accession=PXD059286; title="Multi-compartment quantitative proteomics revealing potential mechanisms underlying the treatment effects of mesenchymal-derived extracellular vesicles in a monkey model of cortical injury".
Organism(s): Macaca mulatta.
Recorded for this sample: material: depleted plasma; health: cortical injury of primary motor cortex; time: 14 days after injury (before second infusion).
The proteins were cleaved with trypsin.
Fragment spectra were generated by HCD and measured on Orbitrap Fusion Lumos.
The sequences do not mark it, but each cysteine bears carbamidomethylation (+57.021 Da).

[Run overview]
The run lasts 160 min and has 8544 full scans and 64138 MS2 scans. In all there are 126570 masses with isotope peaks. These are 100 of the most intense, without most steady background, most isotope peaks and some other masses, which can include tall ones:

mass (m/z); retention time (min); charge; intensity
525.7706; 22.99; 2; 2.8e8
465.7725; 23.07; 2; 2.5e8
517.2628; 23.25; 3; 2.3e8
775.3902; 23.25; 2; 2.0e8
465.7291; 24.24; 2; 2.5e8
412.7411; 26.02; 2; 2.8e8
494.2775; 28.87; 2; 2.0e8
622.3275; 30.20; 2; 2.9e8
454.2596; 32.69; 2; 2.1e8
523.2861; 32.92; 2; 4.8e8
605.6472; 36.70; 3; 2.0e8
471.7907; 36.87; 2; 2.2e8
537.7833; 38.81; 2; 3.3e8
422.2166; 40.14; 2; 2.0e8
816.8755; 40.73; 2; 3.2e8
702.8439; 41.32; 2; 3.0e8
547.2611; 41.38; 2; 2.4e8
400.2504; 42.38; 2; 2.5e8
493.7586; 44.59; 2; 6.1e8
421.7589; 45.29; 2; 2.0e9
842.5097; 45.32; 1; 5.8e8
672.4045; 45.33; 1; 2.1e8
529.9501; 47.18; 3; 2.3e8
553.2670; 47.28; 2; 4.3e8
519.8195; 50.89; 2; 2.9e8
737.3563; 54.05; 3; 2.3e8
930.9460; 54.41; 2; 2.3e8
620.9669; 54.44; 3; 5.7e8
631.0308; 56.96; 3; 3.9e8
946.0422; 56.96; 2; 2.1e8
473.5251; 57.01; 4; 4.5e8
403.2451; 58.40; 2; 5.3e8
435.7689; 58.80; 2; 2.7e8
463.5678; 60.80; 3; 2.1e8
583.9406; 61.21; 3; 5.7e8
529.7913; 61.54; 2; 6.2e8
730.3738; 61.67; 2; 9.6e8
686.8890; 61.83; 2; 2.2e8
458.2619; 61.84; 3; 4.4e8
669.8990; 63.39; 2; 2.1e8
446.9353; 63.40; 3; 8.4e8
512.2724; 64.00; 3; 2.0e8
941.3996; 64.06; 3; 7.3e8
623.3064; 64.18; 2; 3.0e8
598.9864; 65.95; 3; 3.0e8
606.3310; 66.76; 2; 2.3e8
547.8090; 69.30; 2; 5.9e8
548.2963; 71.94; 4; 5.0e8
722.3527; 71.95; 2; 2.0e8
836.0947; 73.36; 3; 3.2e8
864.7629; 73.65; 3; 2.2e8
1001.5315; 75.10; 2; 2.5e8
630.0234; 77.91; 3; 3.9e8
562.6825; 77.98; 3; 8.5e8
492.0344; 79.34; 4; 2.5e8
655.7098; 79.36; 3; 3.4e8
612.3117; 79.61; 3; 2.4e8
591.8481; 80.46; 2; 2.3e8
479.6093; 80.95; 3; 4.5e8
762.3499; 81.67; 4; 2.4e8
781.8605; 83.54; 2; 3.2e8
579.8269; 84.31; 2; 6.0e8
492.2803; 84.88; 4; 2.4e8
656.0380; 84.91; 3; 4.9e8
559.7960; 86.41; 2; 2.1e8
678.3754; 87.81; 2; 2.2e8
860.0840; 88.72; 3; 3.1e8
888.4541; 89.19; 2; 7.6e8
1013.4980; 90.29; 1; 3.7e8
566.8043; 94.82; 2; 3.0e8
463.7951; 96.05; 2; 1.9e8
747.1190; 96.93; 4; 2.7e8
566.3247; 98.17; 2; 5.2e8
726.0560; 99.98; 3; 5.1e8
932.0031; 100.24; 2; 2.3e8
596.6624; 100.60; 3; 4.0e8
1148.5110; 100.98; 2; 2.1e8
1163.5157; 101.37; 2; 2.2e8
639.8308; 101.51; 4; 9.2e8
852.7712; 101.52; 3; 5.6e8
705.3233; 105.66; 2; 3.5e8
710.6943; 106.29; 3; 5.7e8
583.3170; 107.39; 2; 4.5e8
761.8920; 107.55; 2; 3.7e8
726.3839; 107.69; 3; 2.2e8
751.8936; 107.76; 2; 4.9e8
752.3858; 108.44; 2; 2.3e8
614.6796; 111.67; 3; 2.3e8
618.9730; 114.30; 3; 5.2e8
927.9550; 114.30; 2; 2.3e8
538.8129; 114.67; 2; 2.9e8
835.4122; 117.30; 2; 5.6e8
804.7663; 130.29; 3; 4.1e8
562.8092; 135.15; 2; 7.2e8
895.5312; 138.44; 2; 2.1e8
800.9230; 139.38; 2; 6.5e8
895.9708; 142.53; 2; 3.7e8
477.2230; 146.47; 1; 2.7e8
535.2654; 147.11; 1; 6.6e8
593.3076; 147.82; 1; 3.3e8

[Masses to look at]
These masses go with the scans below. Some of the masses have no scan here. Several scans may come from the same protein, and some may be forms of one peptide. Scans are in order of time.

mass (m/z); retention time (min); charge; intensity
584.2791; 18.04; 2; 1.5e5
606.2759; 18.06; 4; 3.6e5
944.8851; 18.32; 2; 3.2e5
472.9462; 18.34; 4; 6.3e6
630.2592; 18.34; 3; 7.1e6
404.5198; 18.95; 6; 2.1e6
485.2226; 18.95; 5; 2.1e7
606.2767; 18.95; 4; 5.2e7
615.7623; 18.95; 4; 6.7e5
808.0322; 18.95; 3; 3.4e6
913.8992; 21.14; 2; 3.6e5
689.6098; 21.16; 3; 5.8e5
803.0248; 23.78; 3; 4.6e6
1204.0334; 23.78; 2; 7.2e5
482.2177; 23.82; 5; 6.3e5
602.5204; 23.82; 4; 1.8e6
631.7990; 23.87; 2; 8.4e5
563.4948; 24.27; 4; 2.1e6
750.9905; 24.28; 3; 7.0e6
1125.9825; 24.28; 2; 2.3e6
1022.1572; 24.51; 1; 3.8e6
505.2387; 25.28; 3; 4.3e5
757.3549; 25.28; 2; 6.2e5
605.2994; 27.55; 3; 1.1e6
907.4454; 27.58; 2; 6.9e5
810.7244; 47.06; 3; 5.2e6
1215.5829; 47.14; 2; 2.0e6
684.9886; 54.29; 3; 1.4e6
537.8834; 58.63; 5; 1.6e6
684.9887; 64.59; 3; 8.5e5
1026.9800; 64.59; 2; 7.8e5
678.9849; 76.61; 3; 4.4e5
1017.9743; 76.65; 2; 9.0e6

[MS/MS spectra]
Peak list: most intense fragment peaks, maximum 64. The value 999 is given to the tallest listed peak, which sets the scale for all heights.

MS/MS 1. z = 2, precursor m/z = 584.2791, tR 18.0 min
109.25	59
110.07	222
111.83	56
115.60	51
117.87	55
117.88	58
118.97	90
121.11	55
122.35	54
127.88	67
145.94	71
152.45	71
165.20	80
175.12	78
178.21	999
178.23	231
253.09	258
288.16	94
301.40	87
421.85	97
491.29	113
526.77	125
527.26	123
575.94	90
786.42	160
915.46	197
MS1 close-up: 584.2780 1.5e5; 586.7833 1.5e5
Interpreted peaks: y1 (175.12), y4 (491.29), y7 (786.42), y8 (915.46), y9(2+) (526.77), b2 (253.09), imm(H) (110.07)
Proposed sequence: DHEGTHSTKR
Estimated confidence: high, 99%
Protein: Fibrinogen alpha chain (FGA, F6UZ60)

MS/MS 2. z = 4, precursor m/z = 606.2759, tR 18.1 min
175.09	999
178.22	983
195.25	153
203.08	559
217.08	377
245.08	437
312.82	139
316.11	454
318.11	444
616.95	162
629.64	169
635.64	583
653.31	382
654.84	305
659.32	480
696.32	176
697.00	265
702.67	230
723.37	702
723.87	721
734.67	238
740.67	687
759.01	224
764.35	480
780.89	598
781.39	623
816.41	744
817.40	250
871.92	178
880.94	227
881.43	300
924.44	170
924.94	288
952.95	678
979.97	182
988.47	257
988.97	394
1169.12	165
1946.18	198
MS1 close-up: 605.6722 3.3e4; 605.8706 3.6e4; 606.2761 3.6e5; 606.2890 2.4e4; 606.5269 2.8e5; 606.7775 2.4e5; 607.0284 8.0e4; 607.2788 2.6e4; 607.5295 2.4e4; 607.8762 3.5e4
Interpreted peaks: y12(2+) (654.84), y13(2+) (723.37), y14(2+) (780.89), y15(2+) (816.41), y16(2+) (880.94), y17(2+) (924.44), y18(2+) (952.95), y18(3+) (635.64), y19(2+) (988.47), y19(3+) (659.32), y21(3+) (740.67), y22(3+) (764.35), b2 (203.08), b3 (318.11), y16-H2O(2+) (871.92), y19-NH3(2+) (979.97), a2 (175.09), SE internal (217.08), DE internal (245.08), ADE internal (316.11), y13(2+) isotope (723.87), y14(2+) isotope (781.39), y16(2+) isotope (881.43), y17(2+) isotope (924.94), y19(2+) isotope (988.97)
Proposed sequence: MADEAGSEADHEGTHSTKRGHAK
Estimated confidence: high, 99%
Protein: Fibrinogen alpha chain (FGA, F6UZ60)

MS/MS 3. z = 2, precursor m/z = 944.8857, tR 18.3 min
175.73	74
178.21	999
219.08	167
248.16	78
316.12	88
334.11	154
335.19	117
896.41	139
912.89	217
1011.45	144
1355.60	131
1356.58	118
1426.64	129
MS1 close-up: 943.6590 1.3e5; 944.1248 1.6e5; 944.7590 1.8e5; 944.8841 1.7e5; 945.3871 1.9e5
Interpreted peaks: y2 (248.16), y3 (335.19), y8 (896.41), y9 (1011.45), y13 (1355.60), y14 (1426.64), b2 (219.08), b3 (334.11), prec-CH4SO(2+) (912.89), ADE internal (316.12)
Proposed sequence: M[+15.9949]ADEAGSEADHEGTHSTK
Estimated confidence: fairly high, 90%
Protein: Fibrinogen alpha chain (FGA, F6UZ60)

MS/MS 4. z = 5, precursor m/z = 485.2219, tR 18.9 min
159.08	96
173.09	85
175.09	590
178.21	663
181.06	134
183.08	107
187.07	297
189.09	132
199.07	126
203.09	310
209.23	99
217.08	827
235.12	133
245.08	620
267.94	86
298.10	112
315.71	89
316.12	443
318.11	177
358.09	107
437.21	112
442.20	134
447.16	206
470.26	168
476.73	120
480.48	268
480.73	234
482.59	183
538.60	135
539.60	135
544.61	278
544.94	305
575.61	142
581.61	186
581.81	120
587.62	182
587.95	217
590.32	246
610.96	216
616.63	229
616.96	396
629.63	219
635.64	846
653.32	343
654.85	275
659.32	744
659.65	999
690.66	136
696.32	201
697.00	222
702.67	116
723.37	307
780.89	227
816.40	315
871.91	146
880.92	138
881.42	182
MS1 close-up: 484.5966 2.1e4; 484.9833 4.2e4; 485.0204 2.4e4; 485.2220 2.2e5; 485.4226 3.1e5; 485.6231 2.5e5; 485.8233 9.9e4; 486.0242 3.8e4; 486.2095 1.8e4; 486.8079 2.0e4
The same neutral mass as scan 2, at another charge. The peaks in common include that scan's b2, b3, y12(2+), y13(2+), y14(2+), y15(2+), y18(3+) and y19(3+).
Interpreted peaks: y11(2+) (590.32), y12(2+) (654.85), y13(2+) (723.37), y13(3+) (482.59), y14(2+) (780.89), y15(2+) (816.40), y15(3+) (544.61), y16(3+) (587.62), y17(3+) (616.63), y18(3+) (635.64), y19(3+) (659.32), b2 (203.09), b3 (318.11), b4 (447.16), y11-NH3(2+) (581.81), a2 (175.09), ADE internal (316.12), y15(3+) isotope (544.94), y16(3+) isotope (587.95), y17(3+) isotope (616.96), y19(3+) isotope (659.65)
Proposed sequence: MADEAGSEADHEGTHSTKRGHAK
Estimated confidence: high, 99%
Protein: Fibrinogen alpha chain (FGA, F6UZ60)

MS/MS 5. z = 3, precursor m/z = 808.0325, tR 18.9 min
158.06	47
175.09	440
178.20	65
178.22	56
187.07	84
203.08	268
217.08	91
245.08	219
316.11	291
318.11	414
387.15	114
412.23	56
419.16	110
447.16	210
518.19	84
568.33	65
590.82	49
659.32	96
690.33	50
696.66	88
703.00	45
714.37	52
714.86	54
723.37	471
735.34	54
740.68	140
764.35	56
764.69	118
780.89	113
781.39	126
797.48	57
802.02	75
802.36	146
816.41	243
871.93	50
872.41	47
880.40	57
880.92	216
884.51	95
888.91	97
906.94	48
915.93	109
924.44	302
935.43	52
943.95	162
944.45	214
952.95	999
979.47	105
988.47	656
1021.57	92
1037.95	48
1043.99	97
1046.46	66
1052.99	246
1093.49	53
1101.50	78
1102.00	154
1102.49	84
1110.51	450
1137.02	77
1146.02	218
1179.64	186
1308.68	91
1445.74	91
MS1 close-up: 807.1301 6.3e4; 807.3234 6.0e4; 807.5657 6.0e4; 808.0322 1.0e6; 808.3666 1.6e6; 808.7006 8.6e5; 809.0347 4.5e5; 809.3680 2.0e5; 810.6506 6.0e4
Same neutral mass as scan 2, at another charge. Recurring here: that scan's y14(2+), y15(2+), y16(2+), y17(2+), y18(2+), y19(2+), y21(3+) and y22(3+).
Interpreted peaks: y4 (412.23), y5 (568.33), y7 (797.48), y8 (884.51), y9 (1021.57), y11 (1179.64), y12 (1308.68), y13 (1445.74), y13(2+) (723.37), y14(2+) (780.89), y15(2+) (816.41), y16(2+) (880.92), y17(2+) (924.44), y18(2+) (952.95), y19(2+) (988.47), y20(2+) (1052.99), y21(2+) (1110.51), y21(3+) (740.68), y22(2+) (1146.02), y22(3+) (764.35), b2 (203.08), b3 (318.11), b4 (447.16), b5 (518.19), y13-H2O(2+) (714.37), y13-NH3(2+) (714.86), y16-H2O(2+) (871.93), y16-NH3(2+) (872.41), y17-NH3(2+) (915.93), y18-H2O(2+) (943.95), y18-NH3(2+) (944.45), y19-H2O(2+) (979.47), y20-H2O(2+) (1043.99), y21-H2O(2+) (1101.50), y21-NH3(2+) (1102.00), y22-H2O(2+) (1137.02), a2 (175.09), a4 (419.16), prec-H2O(3+) (802.02), prec-NH3(3+) (802.36), AD internal (187.07), SE internal (217.08), DE internal (245.08), ADE internal (316.11), ADEA internal (387.15), y22(3+) isotope (764.69), y14(2+) isotope (781.39)
Proposed sequence: MADEAGSEADHEGTHSTKRGHAK
Estimated confidence: high, 99%
Protein: Fibrinogen alpha chain (FGA, F6UZ60)

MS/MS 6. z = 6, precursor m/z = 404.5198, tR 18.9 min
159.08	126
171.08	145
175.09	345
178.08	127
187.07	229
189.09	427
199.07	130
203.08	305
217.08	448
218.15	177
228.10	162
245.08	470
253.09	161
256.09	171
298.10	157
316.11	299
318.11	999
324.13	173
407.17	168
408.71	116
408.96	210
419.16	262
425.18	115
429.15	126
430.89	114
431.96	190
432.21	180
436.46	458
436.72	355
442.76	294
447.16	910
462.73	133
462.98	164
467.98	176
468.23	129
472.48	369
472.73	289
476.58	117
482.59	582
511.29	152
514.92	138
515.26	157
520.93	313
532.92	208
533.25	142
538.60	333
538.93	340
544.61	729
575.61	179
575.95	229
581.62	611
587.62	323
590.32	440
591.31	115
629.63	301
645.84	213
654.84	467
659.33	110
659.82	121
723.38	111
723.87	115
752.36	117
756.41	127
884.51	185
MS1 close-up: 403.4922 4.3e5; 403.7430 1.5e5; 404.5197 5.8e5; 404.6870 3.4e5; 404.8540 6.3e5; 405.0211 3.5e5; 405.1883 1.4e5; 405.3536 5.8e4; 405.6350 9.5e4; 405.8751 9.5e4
Same neutral mass as scan 5, in a different charge state and at about the same time. Shared peaks include scan 5's b2, b3, b4, y8 and y13(2+).
Interpreted peaks: y2 (218.15), y8 (884.51), y8(2+) (442.76), y9(2+) (511.29), y11(2+) (590.32), y12(2+) (654.84), y13(2+) (723.38), y13(3+) (482.59), y14(3+) (520.93), y15(3+) (544.61), y16(3+) (587.62), b2 (203.08), b3 (318.11), b4 (447.16), y12-H2O(2+) (645.84), b4-H2O (429.15), a2 (175.09), a4 (419.16), GT internal (159.08), ST-H2O internal (171.08), AD internal (187.07), ST internal (189.09), SE-H2O internal (199.07), SE internal (217.08), DE internal (245.08), DH internal (253.09), ADE-H2O internal (298.10), ADE internal (316.11), ADH internal (324.13), HEGT internal (425.18), y13(2+) isotope (723.87)
Proposed sequence: MADEAGSEADHEGTHSTKRGHAK
Estimated confidence: high, 99%
Protein: Fibrinogen alpha chain (FGA, F6UZ60)

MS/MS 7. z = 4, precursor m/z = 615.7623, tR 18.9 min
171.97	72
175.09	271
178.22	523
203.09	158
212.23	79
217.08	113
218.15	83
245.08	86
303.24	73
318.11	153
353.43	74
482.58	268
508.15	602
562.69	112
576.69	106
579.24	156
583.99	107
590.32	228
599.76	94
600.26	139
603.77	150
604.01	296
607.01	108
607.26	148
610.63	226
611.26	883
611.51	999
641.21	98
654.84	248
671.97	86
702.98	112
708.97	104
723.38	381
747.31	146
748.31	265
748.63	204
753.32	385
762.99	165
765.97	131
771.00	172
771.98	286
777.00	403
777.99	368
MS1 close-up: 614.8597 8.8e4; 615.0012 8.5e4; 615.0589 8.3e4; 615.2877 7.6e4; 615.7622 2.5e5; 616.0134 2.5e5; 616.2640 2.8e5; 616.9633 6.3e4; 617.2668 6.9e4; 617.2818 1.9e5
Interpreted peaks: no ion series assigned
Proposed sequence: unknown

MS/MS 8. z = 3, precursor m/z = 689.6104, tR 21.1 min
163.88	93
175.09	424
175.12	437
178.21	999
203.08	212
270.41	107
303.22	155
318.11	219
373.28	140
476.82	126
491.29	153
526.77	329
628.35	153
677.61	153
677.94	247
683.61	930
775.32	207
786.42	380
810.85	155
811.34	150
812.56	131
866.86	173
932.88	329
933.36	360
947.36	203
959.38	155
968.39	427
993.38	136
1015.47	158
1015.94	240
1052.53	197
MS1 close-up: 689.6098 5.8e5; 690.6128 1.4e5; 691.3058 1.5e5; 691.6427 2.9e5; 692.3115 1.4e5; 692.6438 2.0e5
Against scan 2, this peptide measures about 355.27 Da lighter. Shared peaks include that scan's b2 and b3. Moved by the same mass, divided by the ion's charge: scan 2's y18(2+) to 775.32 (y14(2+) here).
Interpreted peaks: y1 (175.12), y2 (303.22), y4 (491.29), y5 (628.35), y7 (786.42), y9 (1052.53), y9(2+) (526.77), y14(2+) (775.32), y17(2+) (932.88), y18(2+) (968.39), b2 (203.08), b3 (318.11), y18-H2O(2+) (959.38), a2 (175.09), prec-H2O(3+) (683.61)
Proposed sequence: MADEAGSEADHEGTHSTKR with a calcium ion in place of two protons (+37.947 Da); the site is not settled
Estimated confidence: fairly high, 90%
Protein: Fibrinogen alpha chain (FGA, F6UZ60)

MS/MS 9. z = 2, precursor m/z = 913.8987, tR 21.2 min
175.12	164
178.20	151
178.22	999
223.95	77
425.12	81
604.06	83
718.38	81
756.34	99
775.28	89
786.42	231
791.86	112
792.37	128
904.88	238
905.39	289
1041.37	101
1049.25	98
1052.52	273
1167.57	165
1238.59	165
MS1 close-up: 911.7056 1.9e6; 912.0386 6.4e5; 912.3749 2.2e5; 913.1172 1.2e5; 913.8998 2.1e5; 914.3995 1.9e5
Against scan 8, the neutral mass is about 240.03 Da lighter. The two peak together, so the shorter may have broken off the longer in the ion source. The peaks in common include scan 8's y1, y7 and y9.
Interpreted peaks: y1 (175.12), y7 (786.42), y9 (1052.52), y10 (1167.57), y11 (1238.59), y14(2+) (756.34), y15(2+) (791.86), b8 (775.28), b10 (1041.37), prec-H2O(2+) (904.88), prec-NH3(2+) (905.39), y15(2+) isotope (792.37)
Proposed sequence: DEAGSEADHEGTHSTKR
Estimated confidence: fairly high, 90%
Protein: Fibrinogen alpha chain (FGA, F6UZ60)

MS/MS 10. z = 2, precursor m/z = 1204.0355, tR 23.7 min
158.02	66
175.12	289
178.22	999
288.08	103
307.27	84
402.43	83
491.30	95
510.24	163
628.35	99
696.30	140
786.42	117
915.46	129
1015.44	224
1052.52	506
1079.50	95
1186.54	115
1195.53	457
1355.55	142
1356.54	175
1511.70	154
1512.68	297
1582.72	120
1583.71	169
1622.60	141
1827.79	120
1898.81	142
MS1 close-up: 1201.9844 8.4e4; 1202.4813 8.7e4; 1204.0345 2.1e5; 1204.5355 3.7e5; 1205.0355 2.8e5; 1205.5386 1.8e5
Relative to scan 9, this peptide measures about 580.27 Da heavier. Shared peaks include scan 9's y1, y7 and y9. Moved by the same mass: scan 9's b8 to 1355.55 (b13 here).
Interpreted peaks: y1 (175.12), y4 (491.30), y5 (628.35), y7 (786.42), y8 (915.46), y9 (1052.52), y14 (1511.70), y15 (1582.72), b4 (510.24), b6 (696.30), b13 (1355.55), prec-NH3(2+) (1195.53), y15 isotope (1583.71)
Proposed sequence: SYKMADEAGSEADHEGTHSTKR
Estimated confidence: fairly high, 90%
Protein: Fibrinogen alpha chain (FGA, F6UZ60)

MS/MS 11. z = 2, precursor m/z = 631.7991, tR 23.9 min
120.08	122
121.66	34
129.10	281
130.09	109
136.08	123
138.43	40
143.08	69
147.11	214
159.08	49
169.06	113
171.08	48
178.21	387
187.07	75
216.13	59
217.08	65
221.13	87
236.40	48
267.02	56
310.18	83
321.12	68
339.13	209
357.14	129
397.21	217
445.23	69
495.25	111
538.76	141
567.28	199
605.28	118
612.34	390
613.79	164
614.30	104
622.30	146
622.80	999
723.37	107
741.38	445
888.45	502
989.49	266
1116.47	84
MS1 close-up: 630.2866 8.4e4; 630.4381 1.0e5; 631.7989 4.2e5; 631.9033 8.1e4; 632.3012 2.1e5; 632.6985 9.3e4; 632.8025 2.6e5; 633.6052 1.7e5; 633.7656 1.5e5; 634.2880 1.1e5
Interpreted peaks: y1 (147.11), y2 (310.18), y3 (397.21), y5 (612.34), y6 (741.38), y7 (888.45), y8 (989.49), y8(2+) (495.25), y9(2+) (538.76), y10(2+) (567.28), b2 (187.07), b10 (1116.47), y1-H2O (129.10), y1-NH3 (130.09), y6-H2O (723.37), b2-H2O (169.06), b4-H2O (357.14), a2 (159.08), prec-H2O(2+) (622.80), SK internal (216.13), ES internal (217.08), imm(F) (120.08), imm(Y) (136.08)
Proposed sequence: EGSTFESKSYK
Estimated confidence: high, 99%
Protein: Fibrinogen alpha chain (FGA, F6UZ60)

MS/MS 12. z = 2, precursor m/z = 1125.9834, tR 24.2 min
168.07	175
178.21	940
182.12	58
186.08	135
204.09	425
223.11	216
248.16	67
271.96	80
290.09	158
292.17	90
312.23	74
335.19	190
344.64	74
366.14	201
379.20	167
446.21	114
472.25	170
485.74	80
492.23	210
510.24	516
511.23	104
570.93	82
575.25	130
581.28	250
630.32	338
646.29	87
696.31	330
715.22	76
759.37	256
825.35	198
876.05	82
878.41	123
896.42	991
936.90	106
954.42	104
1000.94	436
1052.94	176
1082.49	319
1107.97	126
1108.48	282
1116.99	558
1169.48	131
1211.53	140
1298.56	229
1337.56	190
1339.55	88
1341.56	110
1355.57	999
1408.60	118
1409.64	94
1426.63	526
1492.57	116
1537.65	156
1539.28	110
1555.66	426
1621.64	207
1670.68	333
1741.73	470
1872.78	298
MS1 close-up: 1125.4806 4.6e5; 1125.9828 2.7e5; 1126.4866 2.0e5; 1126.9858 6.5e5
Relative to scan 10, the neutral mass is about 156.10 Da lighter. Shared peaks include that scan's b4 and b6. Moved by the same mass: scan 10's y4 to 335.19 (y3 here), y5 to 472.25 (y4 here), y7 to 630.32 (y6 here), y8 to 759.37 (y7 here), y9 to 896.42 (y8 here).
Interpreted peaks: y2 (248.16), y3 (335.19), y4 (472.25), y6 (630.32), y7 (759.37), y8 (896.42), y10 (1082.49), y11 (1211.53), y12 (1298.56), y13 (1355.57), y14 (1426.63), y15 (1555.66), y16 (1670.68), y17 (1741.73), y18 (1872.78), y18(2+) (936.90), y19(2+) (1000.94), b3 (379.20), b4 (510.24), b5 (581.28), b6 (696.31), b7 (825.35), b11 (1169.48), b15 (1621.64), b20(2+) (1052.94), y8-H2O (878.41), y14-H2O (1408.60), y15-H2O (1537.65), b4-H2O (492.23), b13-H2O (1337.56), a2 (223.11), prec-H2O(2+) (1116.99), YK internal (292.17), KMAD internal (446.21)
Proposed sequence: SYKMADEAGSEADHEGTHSTK
Estimated confidence: high, 99%
Protein: Fibrinogen alpha chain (FGA, F6UZ60)

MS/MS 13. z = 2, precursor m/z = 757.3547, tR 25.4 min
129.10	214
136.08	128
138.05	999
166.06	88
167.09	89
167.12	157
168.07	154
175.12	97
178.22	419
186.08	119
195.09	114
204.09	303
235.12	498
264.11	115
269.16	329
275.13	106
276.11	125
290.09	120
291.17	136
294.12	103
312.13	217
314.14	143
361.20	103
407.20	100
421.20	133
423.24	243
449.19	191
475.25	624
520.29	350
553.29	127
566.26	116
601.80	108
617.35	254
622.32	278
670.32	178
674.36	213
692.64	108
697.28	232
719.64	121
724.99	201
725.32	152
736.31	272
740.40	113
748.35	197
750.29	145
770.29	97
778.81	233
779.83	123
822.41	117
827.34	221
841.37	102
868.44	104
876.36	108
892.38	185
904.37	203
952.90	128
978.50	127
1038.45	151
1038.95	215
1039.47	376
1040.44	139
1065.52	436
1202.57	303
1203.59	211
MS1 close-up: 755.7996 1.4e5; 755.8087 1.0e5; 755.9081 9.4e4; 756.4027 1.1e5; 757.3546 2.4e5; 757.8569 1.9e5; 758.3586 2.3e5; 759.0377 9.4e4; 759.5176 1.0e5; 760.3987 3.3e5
Interpreted peaks: y3 (291.17), y5 (475.25), y6 (622.32), y8 (822.41), y10 (978.50), y11 (1065.52), y12 (1202.57), y12(2+) (601.80), y13(2+) (670.32), b3 (312.13), b4 (449.19), b9 (892.38), b10 (1039.47), y1-H2O (129.10), b3-H2O (294.12), a4 (421.20), prec-H2O(2+) (748.35)
Proposed sequence: SSHHSGVAEFPSSGK
Estimated confidence: high, 99%
Protein: Fibrinogen alpha chain (FGA, F6UZ60)

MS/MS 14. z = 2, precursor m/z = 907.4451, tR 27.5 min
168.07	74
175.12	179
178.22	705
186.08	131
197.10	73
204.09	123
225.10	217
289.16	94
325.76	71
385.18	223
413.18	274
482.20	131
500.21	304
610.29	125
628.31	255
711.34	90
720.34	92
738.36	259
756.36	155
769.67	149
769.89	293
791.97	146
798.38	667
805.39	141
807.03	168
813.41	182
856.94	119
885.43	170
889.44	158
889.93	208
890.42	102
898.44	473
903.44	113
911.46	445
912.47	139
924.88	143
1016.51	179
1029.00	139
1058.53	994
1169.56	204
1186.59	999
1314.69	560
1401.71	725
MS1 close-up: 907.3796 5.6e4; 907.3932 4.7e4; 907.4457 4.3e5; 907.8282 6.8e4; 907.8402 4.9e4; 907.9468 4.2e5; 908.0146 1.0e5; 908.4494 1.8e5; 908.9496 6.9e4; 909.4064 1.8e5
Interpreted peaks: y1 (175.12), y2 (289.16), y6 (711.34), y7 (798.38), y8 (911.46), y9 (1058.53), y10 (1186.59), y11 (1314.69), y12 (1401.71), y13(2+) (769.89), y14(2+) (813.41), b4 (413.18), b5 (500.21), b6 (628.31), b7 (756.36), b8 (903.44), b9 (1016.51), y10-NH3 (1169.56), b5-H2O (482.20), b6-H2O (610.29), b7-H2O (738.36), b8-H2O (885.43), a4 (385.18), prec-H2O(2+) (898.44), SH-CO internal (197.10), SH internal (225.10)
Proposed sequence: TSSHSKQFISSTAYNR
Estimated confidence: high, 99%
Protein: Fibrinogen alpha chain (FGA, F6UZ60)

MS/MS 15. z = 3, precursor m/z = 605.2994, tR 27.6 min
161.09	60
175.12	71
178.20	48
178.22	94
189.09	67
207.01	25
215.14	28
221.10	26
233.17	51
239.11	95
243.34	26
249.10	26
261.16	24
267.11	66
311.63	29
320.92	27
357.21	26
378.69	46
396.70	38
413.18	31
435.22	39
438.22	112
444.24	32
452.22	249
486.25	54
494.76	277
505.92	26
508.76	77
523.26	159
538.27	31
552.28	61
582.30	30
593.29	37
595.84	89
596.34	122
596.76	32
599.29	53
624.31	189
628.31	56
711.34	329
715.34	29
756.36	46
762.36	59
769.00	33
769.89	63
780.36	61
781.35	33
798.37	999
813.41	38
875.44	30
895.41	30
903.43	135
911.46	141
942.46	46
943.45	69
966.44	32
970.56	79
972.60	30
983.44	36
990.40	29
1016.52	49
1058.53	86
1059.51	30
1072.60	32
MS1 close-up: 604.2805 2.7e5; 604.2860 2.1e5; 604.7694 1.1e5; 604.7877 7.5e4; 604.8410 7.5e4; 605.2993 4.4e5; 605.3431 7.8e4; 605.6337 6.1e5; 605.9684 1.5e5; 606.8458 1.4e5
Same neutral mass as scan 14, in a different charge state and at about the same time. Shared peaks include scan 14's b9, y1, y6, y7, y8, y9, y13(2+) and y14(2+).
Interpreted peaks: y1 (175.12), y3 (452.22), y4 (523.26), y5 (624.31), y6 (711.34), y7 (798.37), y8 (911.46), y9 (1058.53), y13(2+) (769.89), y14(2+) (813.41), b2 (189.09), b4 (413.18), b6 (628.31), b7 (756.36), b7(2+) (378.69), b8 (903.43), b9 (1016.52), b9(2+) (508.76), b10(2+) (552.28), y7-H2O (780.36), y7-NH3 (781.35), a2 (161.09), a8 (875.44), prec-H2O(3+) (599.29), FI-CO internal (233.17), FI internal (261.16), FISS internal (435.22)
Proposed sequence: TSSHSKQFISSTAYNR
Estimated confidence: high, 99%
Protein: Fibrinogen alpha chain (FGA, F6UZ60)

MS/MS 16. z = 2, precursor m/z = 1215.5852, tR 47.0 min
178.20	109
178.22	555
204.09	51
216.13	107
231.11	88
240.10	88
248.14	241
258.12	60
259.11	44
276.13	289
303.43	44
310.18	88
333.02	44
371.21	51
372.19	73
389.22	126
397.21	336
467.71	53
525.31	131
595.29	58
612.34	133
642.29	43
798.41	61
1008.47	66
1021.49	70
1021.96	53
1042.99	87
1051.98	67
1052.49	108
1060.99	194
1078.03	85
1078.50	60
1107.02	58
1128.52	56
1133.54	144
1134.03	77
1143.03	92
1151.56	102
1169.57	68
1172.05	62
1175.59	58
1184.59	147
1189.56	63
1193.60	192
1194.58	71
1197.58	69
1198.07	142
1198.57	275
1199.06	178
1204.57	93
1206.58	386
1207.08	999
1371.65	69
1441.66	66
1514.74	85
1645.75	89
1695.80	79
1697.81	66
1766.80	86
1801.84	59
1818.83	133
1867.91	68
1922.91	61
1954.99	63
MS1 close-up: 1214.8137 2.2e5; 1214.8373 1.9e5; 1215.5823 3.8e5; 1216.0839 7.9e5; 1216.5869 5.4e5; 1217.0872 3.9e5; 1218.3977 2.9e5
Relative to scan 11, the neutral mass is about 1167.57 Da heavier. Shared peaks include scan 11's y2, y3 and y5.
Interpreted peaks: y2 (310.18), y3 (397.21), y4 (525.31), y5 (612.34), y10 (1133.54), y14 (1695.80), y15 (1766.80), y16 (1867.91), y18(2+) (1021.49), y19(2+) (1078.03), y20(2+) (1151.56), b2 (276.13), b3 (389.22), b13 (1441.66), b16 (1818.83), b19(2+) (1060.99), y13-H2O (1514.74), y20-NH3(2+) (1143.03), b2-H2O (258.12), b2-NH3 (259.11), b3-H2O (371.21), b3-NH3 (372.19), b18-H2O(2+) (1008.47), b19-H2O(2+) (1051.98), b19-NH3(2+) (1052.49), b20-NH3(2+) (1134.03), a2 (248.14), prec-H2O(2+) (1206.58), prec-NH3(2+) (1207.08), SK internal (216.13)
Proposed sequence: QFISSTAYNREGSTFESKSYK
Estimated confidence: high, 99%
Protein: Fibrinogen alpha chain (FGA, F6UZ60)

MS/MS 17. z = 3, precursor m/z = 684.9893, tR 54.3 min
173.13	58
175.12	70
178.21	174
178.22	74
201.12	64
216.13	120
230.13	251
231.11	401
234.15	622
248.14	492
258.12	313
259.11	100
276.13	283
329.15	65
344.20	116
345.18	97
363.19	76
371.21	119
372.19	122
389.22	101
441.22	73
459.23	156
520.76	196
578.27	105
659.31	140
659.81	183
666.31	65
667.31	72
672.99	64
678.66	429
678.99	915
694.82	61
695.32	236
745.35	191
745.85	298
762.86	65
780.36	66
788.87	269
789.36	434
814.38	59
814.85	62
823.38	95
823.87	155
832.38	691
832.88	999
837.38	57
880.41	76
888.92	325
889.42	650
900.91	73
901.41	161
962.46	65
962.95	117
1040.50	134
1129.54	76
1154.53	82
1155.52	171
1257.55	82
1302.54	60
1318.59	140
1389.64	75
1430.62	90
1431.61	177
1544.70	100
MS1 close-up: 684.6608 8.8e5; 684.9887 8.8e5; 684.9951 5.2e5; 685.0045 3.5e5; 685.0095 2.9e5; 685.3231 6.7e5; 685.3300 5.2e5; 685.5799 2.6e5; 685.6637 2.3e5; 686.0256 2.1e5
Compared with scan 16, this peptide measures about 377.21 Da lighter. Shared peaks include that scan's b2 and b3. Shifted by that mass, divided by the ion's charge: that scan's y14 to 1318.59 (y11 here), y18(2+) to 832.88 (y15(2+) here), y19(2+) to 889.42 (y16(2+) here), y20(2+) to 962.95 (y17(2+) here).
Interpreted peaks: y2 (234.15), y3 (363.19), y9 (1040.50), y9(2+) (520.76), y10 (1155.52), y10(2+) (578.27), y11 (1318.59), y11(2+) (659.81), y12 (1389.64), y12(2+) (695.32), y13(2+) (745.85), y14(2+) (789.36), y15(2+) (832.88), y16(2+) (889.42), y17(2+) (962.95), b2 (276.13), b3 (389.22), y2-H2O (216.13), y3-H2O (345.18), y14-H2O(2+) (780.36), y15-H2O(2+) (823.87), b2-H2O (258.12), b2-NH3 (259.11), b3-H2O (371.21), b3-NH3 (372.19), b4-NH3 (459.23), b8-H2O (880.41), b15-NH3(2+) (837.38), b16-H2O(2+) (901.41), a2 (248.14), prec-H2O(3+) (678.99), IS-CO internal (173.13), IS internal (201.12)
Proposed sequence: QFISSTAYN[+0.9840]REGSTFESK
Estimated confidence: high, 99%
Protein: Fibrinogen alpha chain (FGA, F6UZ60)

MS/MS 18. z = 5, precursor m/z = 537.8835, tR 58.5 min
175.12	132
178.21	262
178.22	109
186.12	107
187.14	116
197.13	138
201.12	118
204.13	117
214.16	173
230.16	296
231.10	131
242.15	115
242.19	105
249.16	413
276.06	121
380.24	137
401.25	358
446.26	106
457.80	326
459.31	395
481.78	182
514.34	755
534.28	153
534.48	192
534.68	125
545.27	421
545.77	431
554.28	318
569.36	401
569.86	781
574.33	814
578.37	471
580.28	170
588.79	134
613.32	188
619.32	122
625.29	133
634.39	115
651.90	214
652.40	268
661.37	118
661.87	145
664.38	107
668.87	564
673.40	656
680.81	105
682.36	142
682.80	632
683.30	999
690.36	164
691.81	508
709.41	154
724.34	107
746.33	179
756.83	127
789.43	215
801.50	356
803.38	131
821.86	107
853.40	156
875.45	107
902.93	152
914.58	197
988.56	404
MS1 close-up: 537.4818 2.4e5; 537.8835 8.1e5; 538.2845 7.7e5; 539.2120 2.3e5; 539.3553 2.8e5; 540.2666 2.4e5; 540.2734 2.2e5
Interpreted peaks: no ion series assigned
Proposed sequence: unidentified

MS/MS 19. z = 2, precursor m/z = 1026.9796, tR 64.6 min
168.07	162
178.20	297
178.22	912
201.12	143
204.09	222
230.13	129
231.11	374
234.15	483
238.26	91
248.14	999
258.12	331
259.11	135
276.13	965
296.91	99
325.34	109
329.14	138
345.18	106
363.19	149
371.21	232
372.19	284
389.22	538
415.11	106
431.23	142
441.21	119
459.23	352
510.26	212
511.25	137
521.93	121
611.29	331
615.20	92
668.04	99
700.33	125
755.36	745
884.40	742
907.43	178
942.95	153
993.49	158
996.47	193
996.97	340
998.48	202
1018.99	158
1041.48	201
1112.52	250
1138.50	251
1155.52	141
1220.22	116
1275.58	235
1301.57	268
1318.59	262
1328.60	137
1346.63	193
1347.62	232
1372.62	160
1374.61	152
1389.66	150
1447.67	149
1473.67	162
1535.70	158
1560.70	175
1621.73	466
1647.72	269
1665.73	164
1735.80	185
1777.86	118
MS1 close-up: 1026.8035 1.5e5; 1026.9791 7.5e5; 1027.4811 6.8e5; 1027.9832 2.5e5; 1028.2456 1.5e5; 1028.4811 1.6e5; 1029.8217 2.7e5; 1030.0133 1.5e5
Same neutral mass as scan 17, at another charge, but 10 min later. A modification may sit on another residue here, which would move the fragments between the two sites. Shared peaks include scan 17's b2, b3, y2, y3, y10 and y11.
Interpreted peaks: y2 (234.15), y3 (363.19), y4 (510.26), y7 (755.36), y8 (884.40), y9 (1041.48), y10 (1155.52), y11 (1318.59), b2 (276.13), b3 (389.22), y3-H2O (345.18), y10-NH3 (1138.50), y11-NH3 (1301.57), y12-NH3 (1372.62), y13-NH3 (1473.67), y15-NH3 (1647.72), b2-H2O (258.12), b2-NH3 (259.11), b3-H2O (371.21), b3-NH3 (372.19), b4-NH3 (459.23), a2 (248.14), IS internal (201.12)
Proposed sequence: QFISSTAYNR[+0.9840]EGSTFESK
Estimated confidence: fairly high, 90%
Protein: Fibrinogen alpha chain (FGA, F6UZ60)

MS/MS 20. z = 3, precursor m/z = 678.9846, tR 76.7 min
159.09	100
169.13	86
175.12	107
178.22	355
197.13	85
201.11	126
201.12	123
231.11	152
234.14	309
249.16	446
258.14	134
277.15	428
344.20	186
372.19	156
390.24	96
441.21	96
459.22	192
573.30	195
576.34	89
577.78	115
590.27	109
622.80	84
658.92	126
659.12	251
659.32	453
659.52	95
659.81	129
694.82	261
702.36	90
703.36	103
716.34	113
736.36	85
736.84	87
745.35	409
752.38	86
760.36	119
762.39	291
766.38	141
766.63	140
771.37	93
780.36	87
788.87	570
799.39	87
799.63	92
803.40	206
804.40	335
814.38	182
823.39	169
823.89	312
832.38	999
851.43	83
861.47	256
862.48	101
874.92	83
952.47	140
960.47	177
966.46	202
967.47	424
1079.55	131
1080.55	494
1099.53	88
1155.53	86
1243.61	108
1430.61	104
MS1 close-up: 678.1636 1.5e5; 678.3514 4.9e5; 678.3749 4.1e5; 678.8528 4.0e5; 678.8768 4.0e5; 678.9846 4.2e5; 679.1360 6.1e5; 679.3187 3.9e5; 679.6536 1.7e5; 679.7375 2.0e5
Interpreted peaks: y2 (234.14), y10(2+) (577.78), y11(2+) (659.32), y12(2+) (694.82), y13(2+) (745.35), y14(2+) (788.87), y15(2+) (832.38), b3 (372.19), b4 (459.22), y13-H2O(2+) (736.36), y13-NH3(2+) (736.84), y14-NH3(2+) (780.36), y15-H2O(2+) (823.39), b4-H2O (441.21), a2 (231.11), a3 (344.20), y15-H2O(2+) isotope (823.89)
Proposed sequence: [-17.0265]-QFISSTAYNREGSTFESK
Estimated confidence: fairly high, 90%
Protein: Fibrinogen alpha chain (FGA, F6UZ60)

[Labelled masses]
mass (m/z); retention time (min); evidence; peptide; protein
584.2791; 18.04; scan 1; DHEGTHSTKR; FGA
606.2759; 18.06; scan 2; MADEAGSEADHEGTHSTKRGHAK; FGA
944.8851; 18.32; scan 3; M[+15.9949]ADEAGSEADHEGTHSTK; FGA
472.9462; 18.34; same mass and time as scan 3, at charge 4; M[+15.9949]ADEAGSEADHEGTHSTK; FGA
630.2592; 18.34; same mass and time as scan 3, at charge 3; M[+15.9949]ADEAGSEADHEGTHSTK; FGA
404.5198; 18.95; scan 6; MADEAGSEADHEGTHSTKRGHAK; FGA
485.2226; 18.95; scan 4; MADEAGSEADHEGTHSTKRGHAK; FGA
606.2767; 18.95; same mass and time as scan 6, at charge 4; MADEAGSEADHEGTHSTKRGHAK; FGA
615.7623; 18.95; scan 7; unassigned; -
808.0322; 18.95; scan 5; MADEAGSEADHEGTHSTKRGHAK; FGA
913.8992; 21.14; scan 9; DEAGSEADHEGTHSTKR; FGA
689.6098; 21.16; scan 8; MADEAGSEADHEGTHSTKR, carrying a calcium ion in place of two protons (+37.947 Da) at an undetermined site; FGA
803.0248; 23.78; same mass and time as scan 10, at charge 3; SYKMADEAGSEADHEGTHSTKR; FGA
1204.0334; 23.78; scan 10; SYKMADEAGSEADHEGTHSTKR; FGA
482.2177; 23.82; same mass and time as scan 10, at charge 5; SYKMADEAGSEADHEGTHSTKR; FGA
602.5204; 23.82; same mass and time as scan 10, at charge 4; SYKMADEAGSEADHEGTHSTKR; FGA
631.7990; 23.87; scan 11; EGSTFESKSYK; FGA
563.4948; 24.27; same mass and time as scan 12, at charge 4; SYKMADEAGSEADHEGTHSTK; FGA
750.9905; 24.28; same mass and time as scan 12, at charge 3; SYKMADEAGSEADHEGTHSTK; FGA
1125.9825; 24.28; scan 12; SYKMADEAGSEADHEGTHSTK; FGA
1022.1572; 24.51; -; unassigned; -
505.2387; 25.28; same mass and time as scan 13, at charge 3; SSHHSGVAEFPSSGK; FGA
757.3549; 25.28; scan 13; SSHHSGVAEFPSSGK; FGA
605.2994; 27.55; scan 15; TSSHSKQFISSTAYNR; FGA
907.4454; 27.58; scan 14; TSSHSKQFISSTAYNR; FGA
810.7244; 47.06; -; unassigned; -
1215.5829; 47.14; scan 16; QFISSTAYNREGSTFESKSYK; FGA
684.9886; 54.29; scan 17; QFISSTAYN[+0.9840]REGSTFESK; FGA
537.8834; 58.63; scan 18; unassigned; -
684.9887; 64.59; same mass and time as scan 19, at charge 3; QFISSTAYNR[+0.9840]EGSTFESK; FGA
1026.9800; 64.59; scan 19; QFISSTAYNR[+0.9840]EGSTFESK; FGA
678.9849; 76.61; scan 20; [-17.0265]-QFISSTAYNREGSTFESK; FGA
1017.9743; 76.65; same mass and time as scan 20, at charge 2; [-17.0265]-QFISSTAYNREGSTFESK; FGA

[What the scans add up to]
- Scans 1, 2, 3, 4, 5, 6, 8, 9, 10, 11, 12, 13, 14, 15, 16, 17, 19 and 20: 12 peptides of Fibrinogen alpha chain (FGA, F6UZ60). These scans cover residues 623-687 of its 928 residues.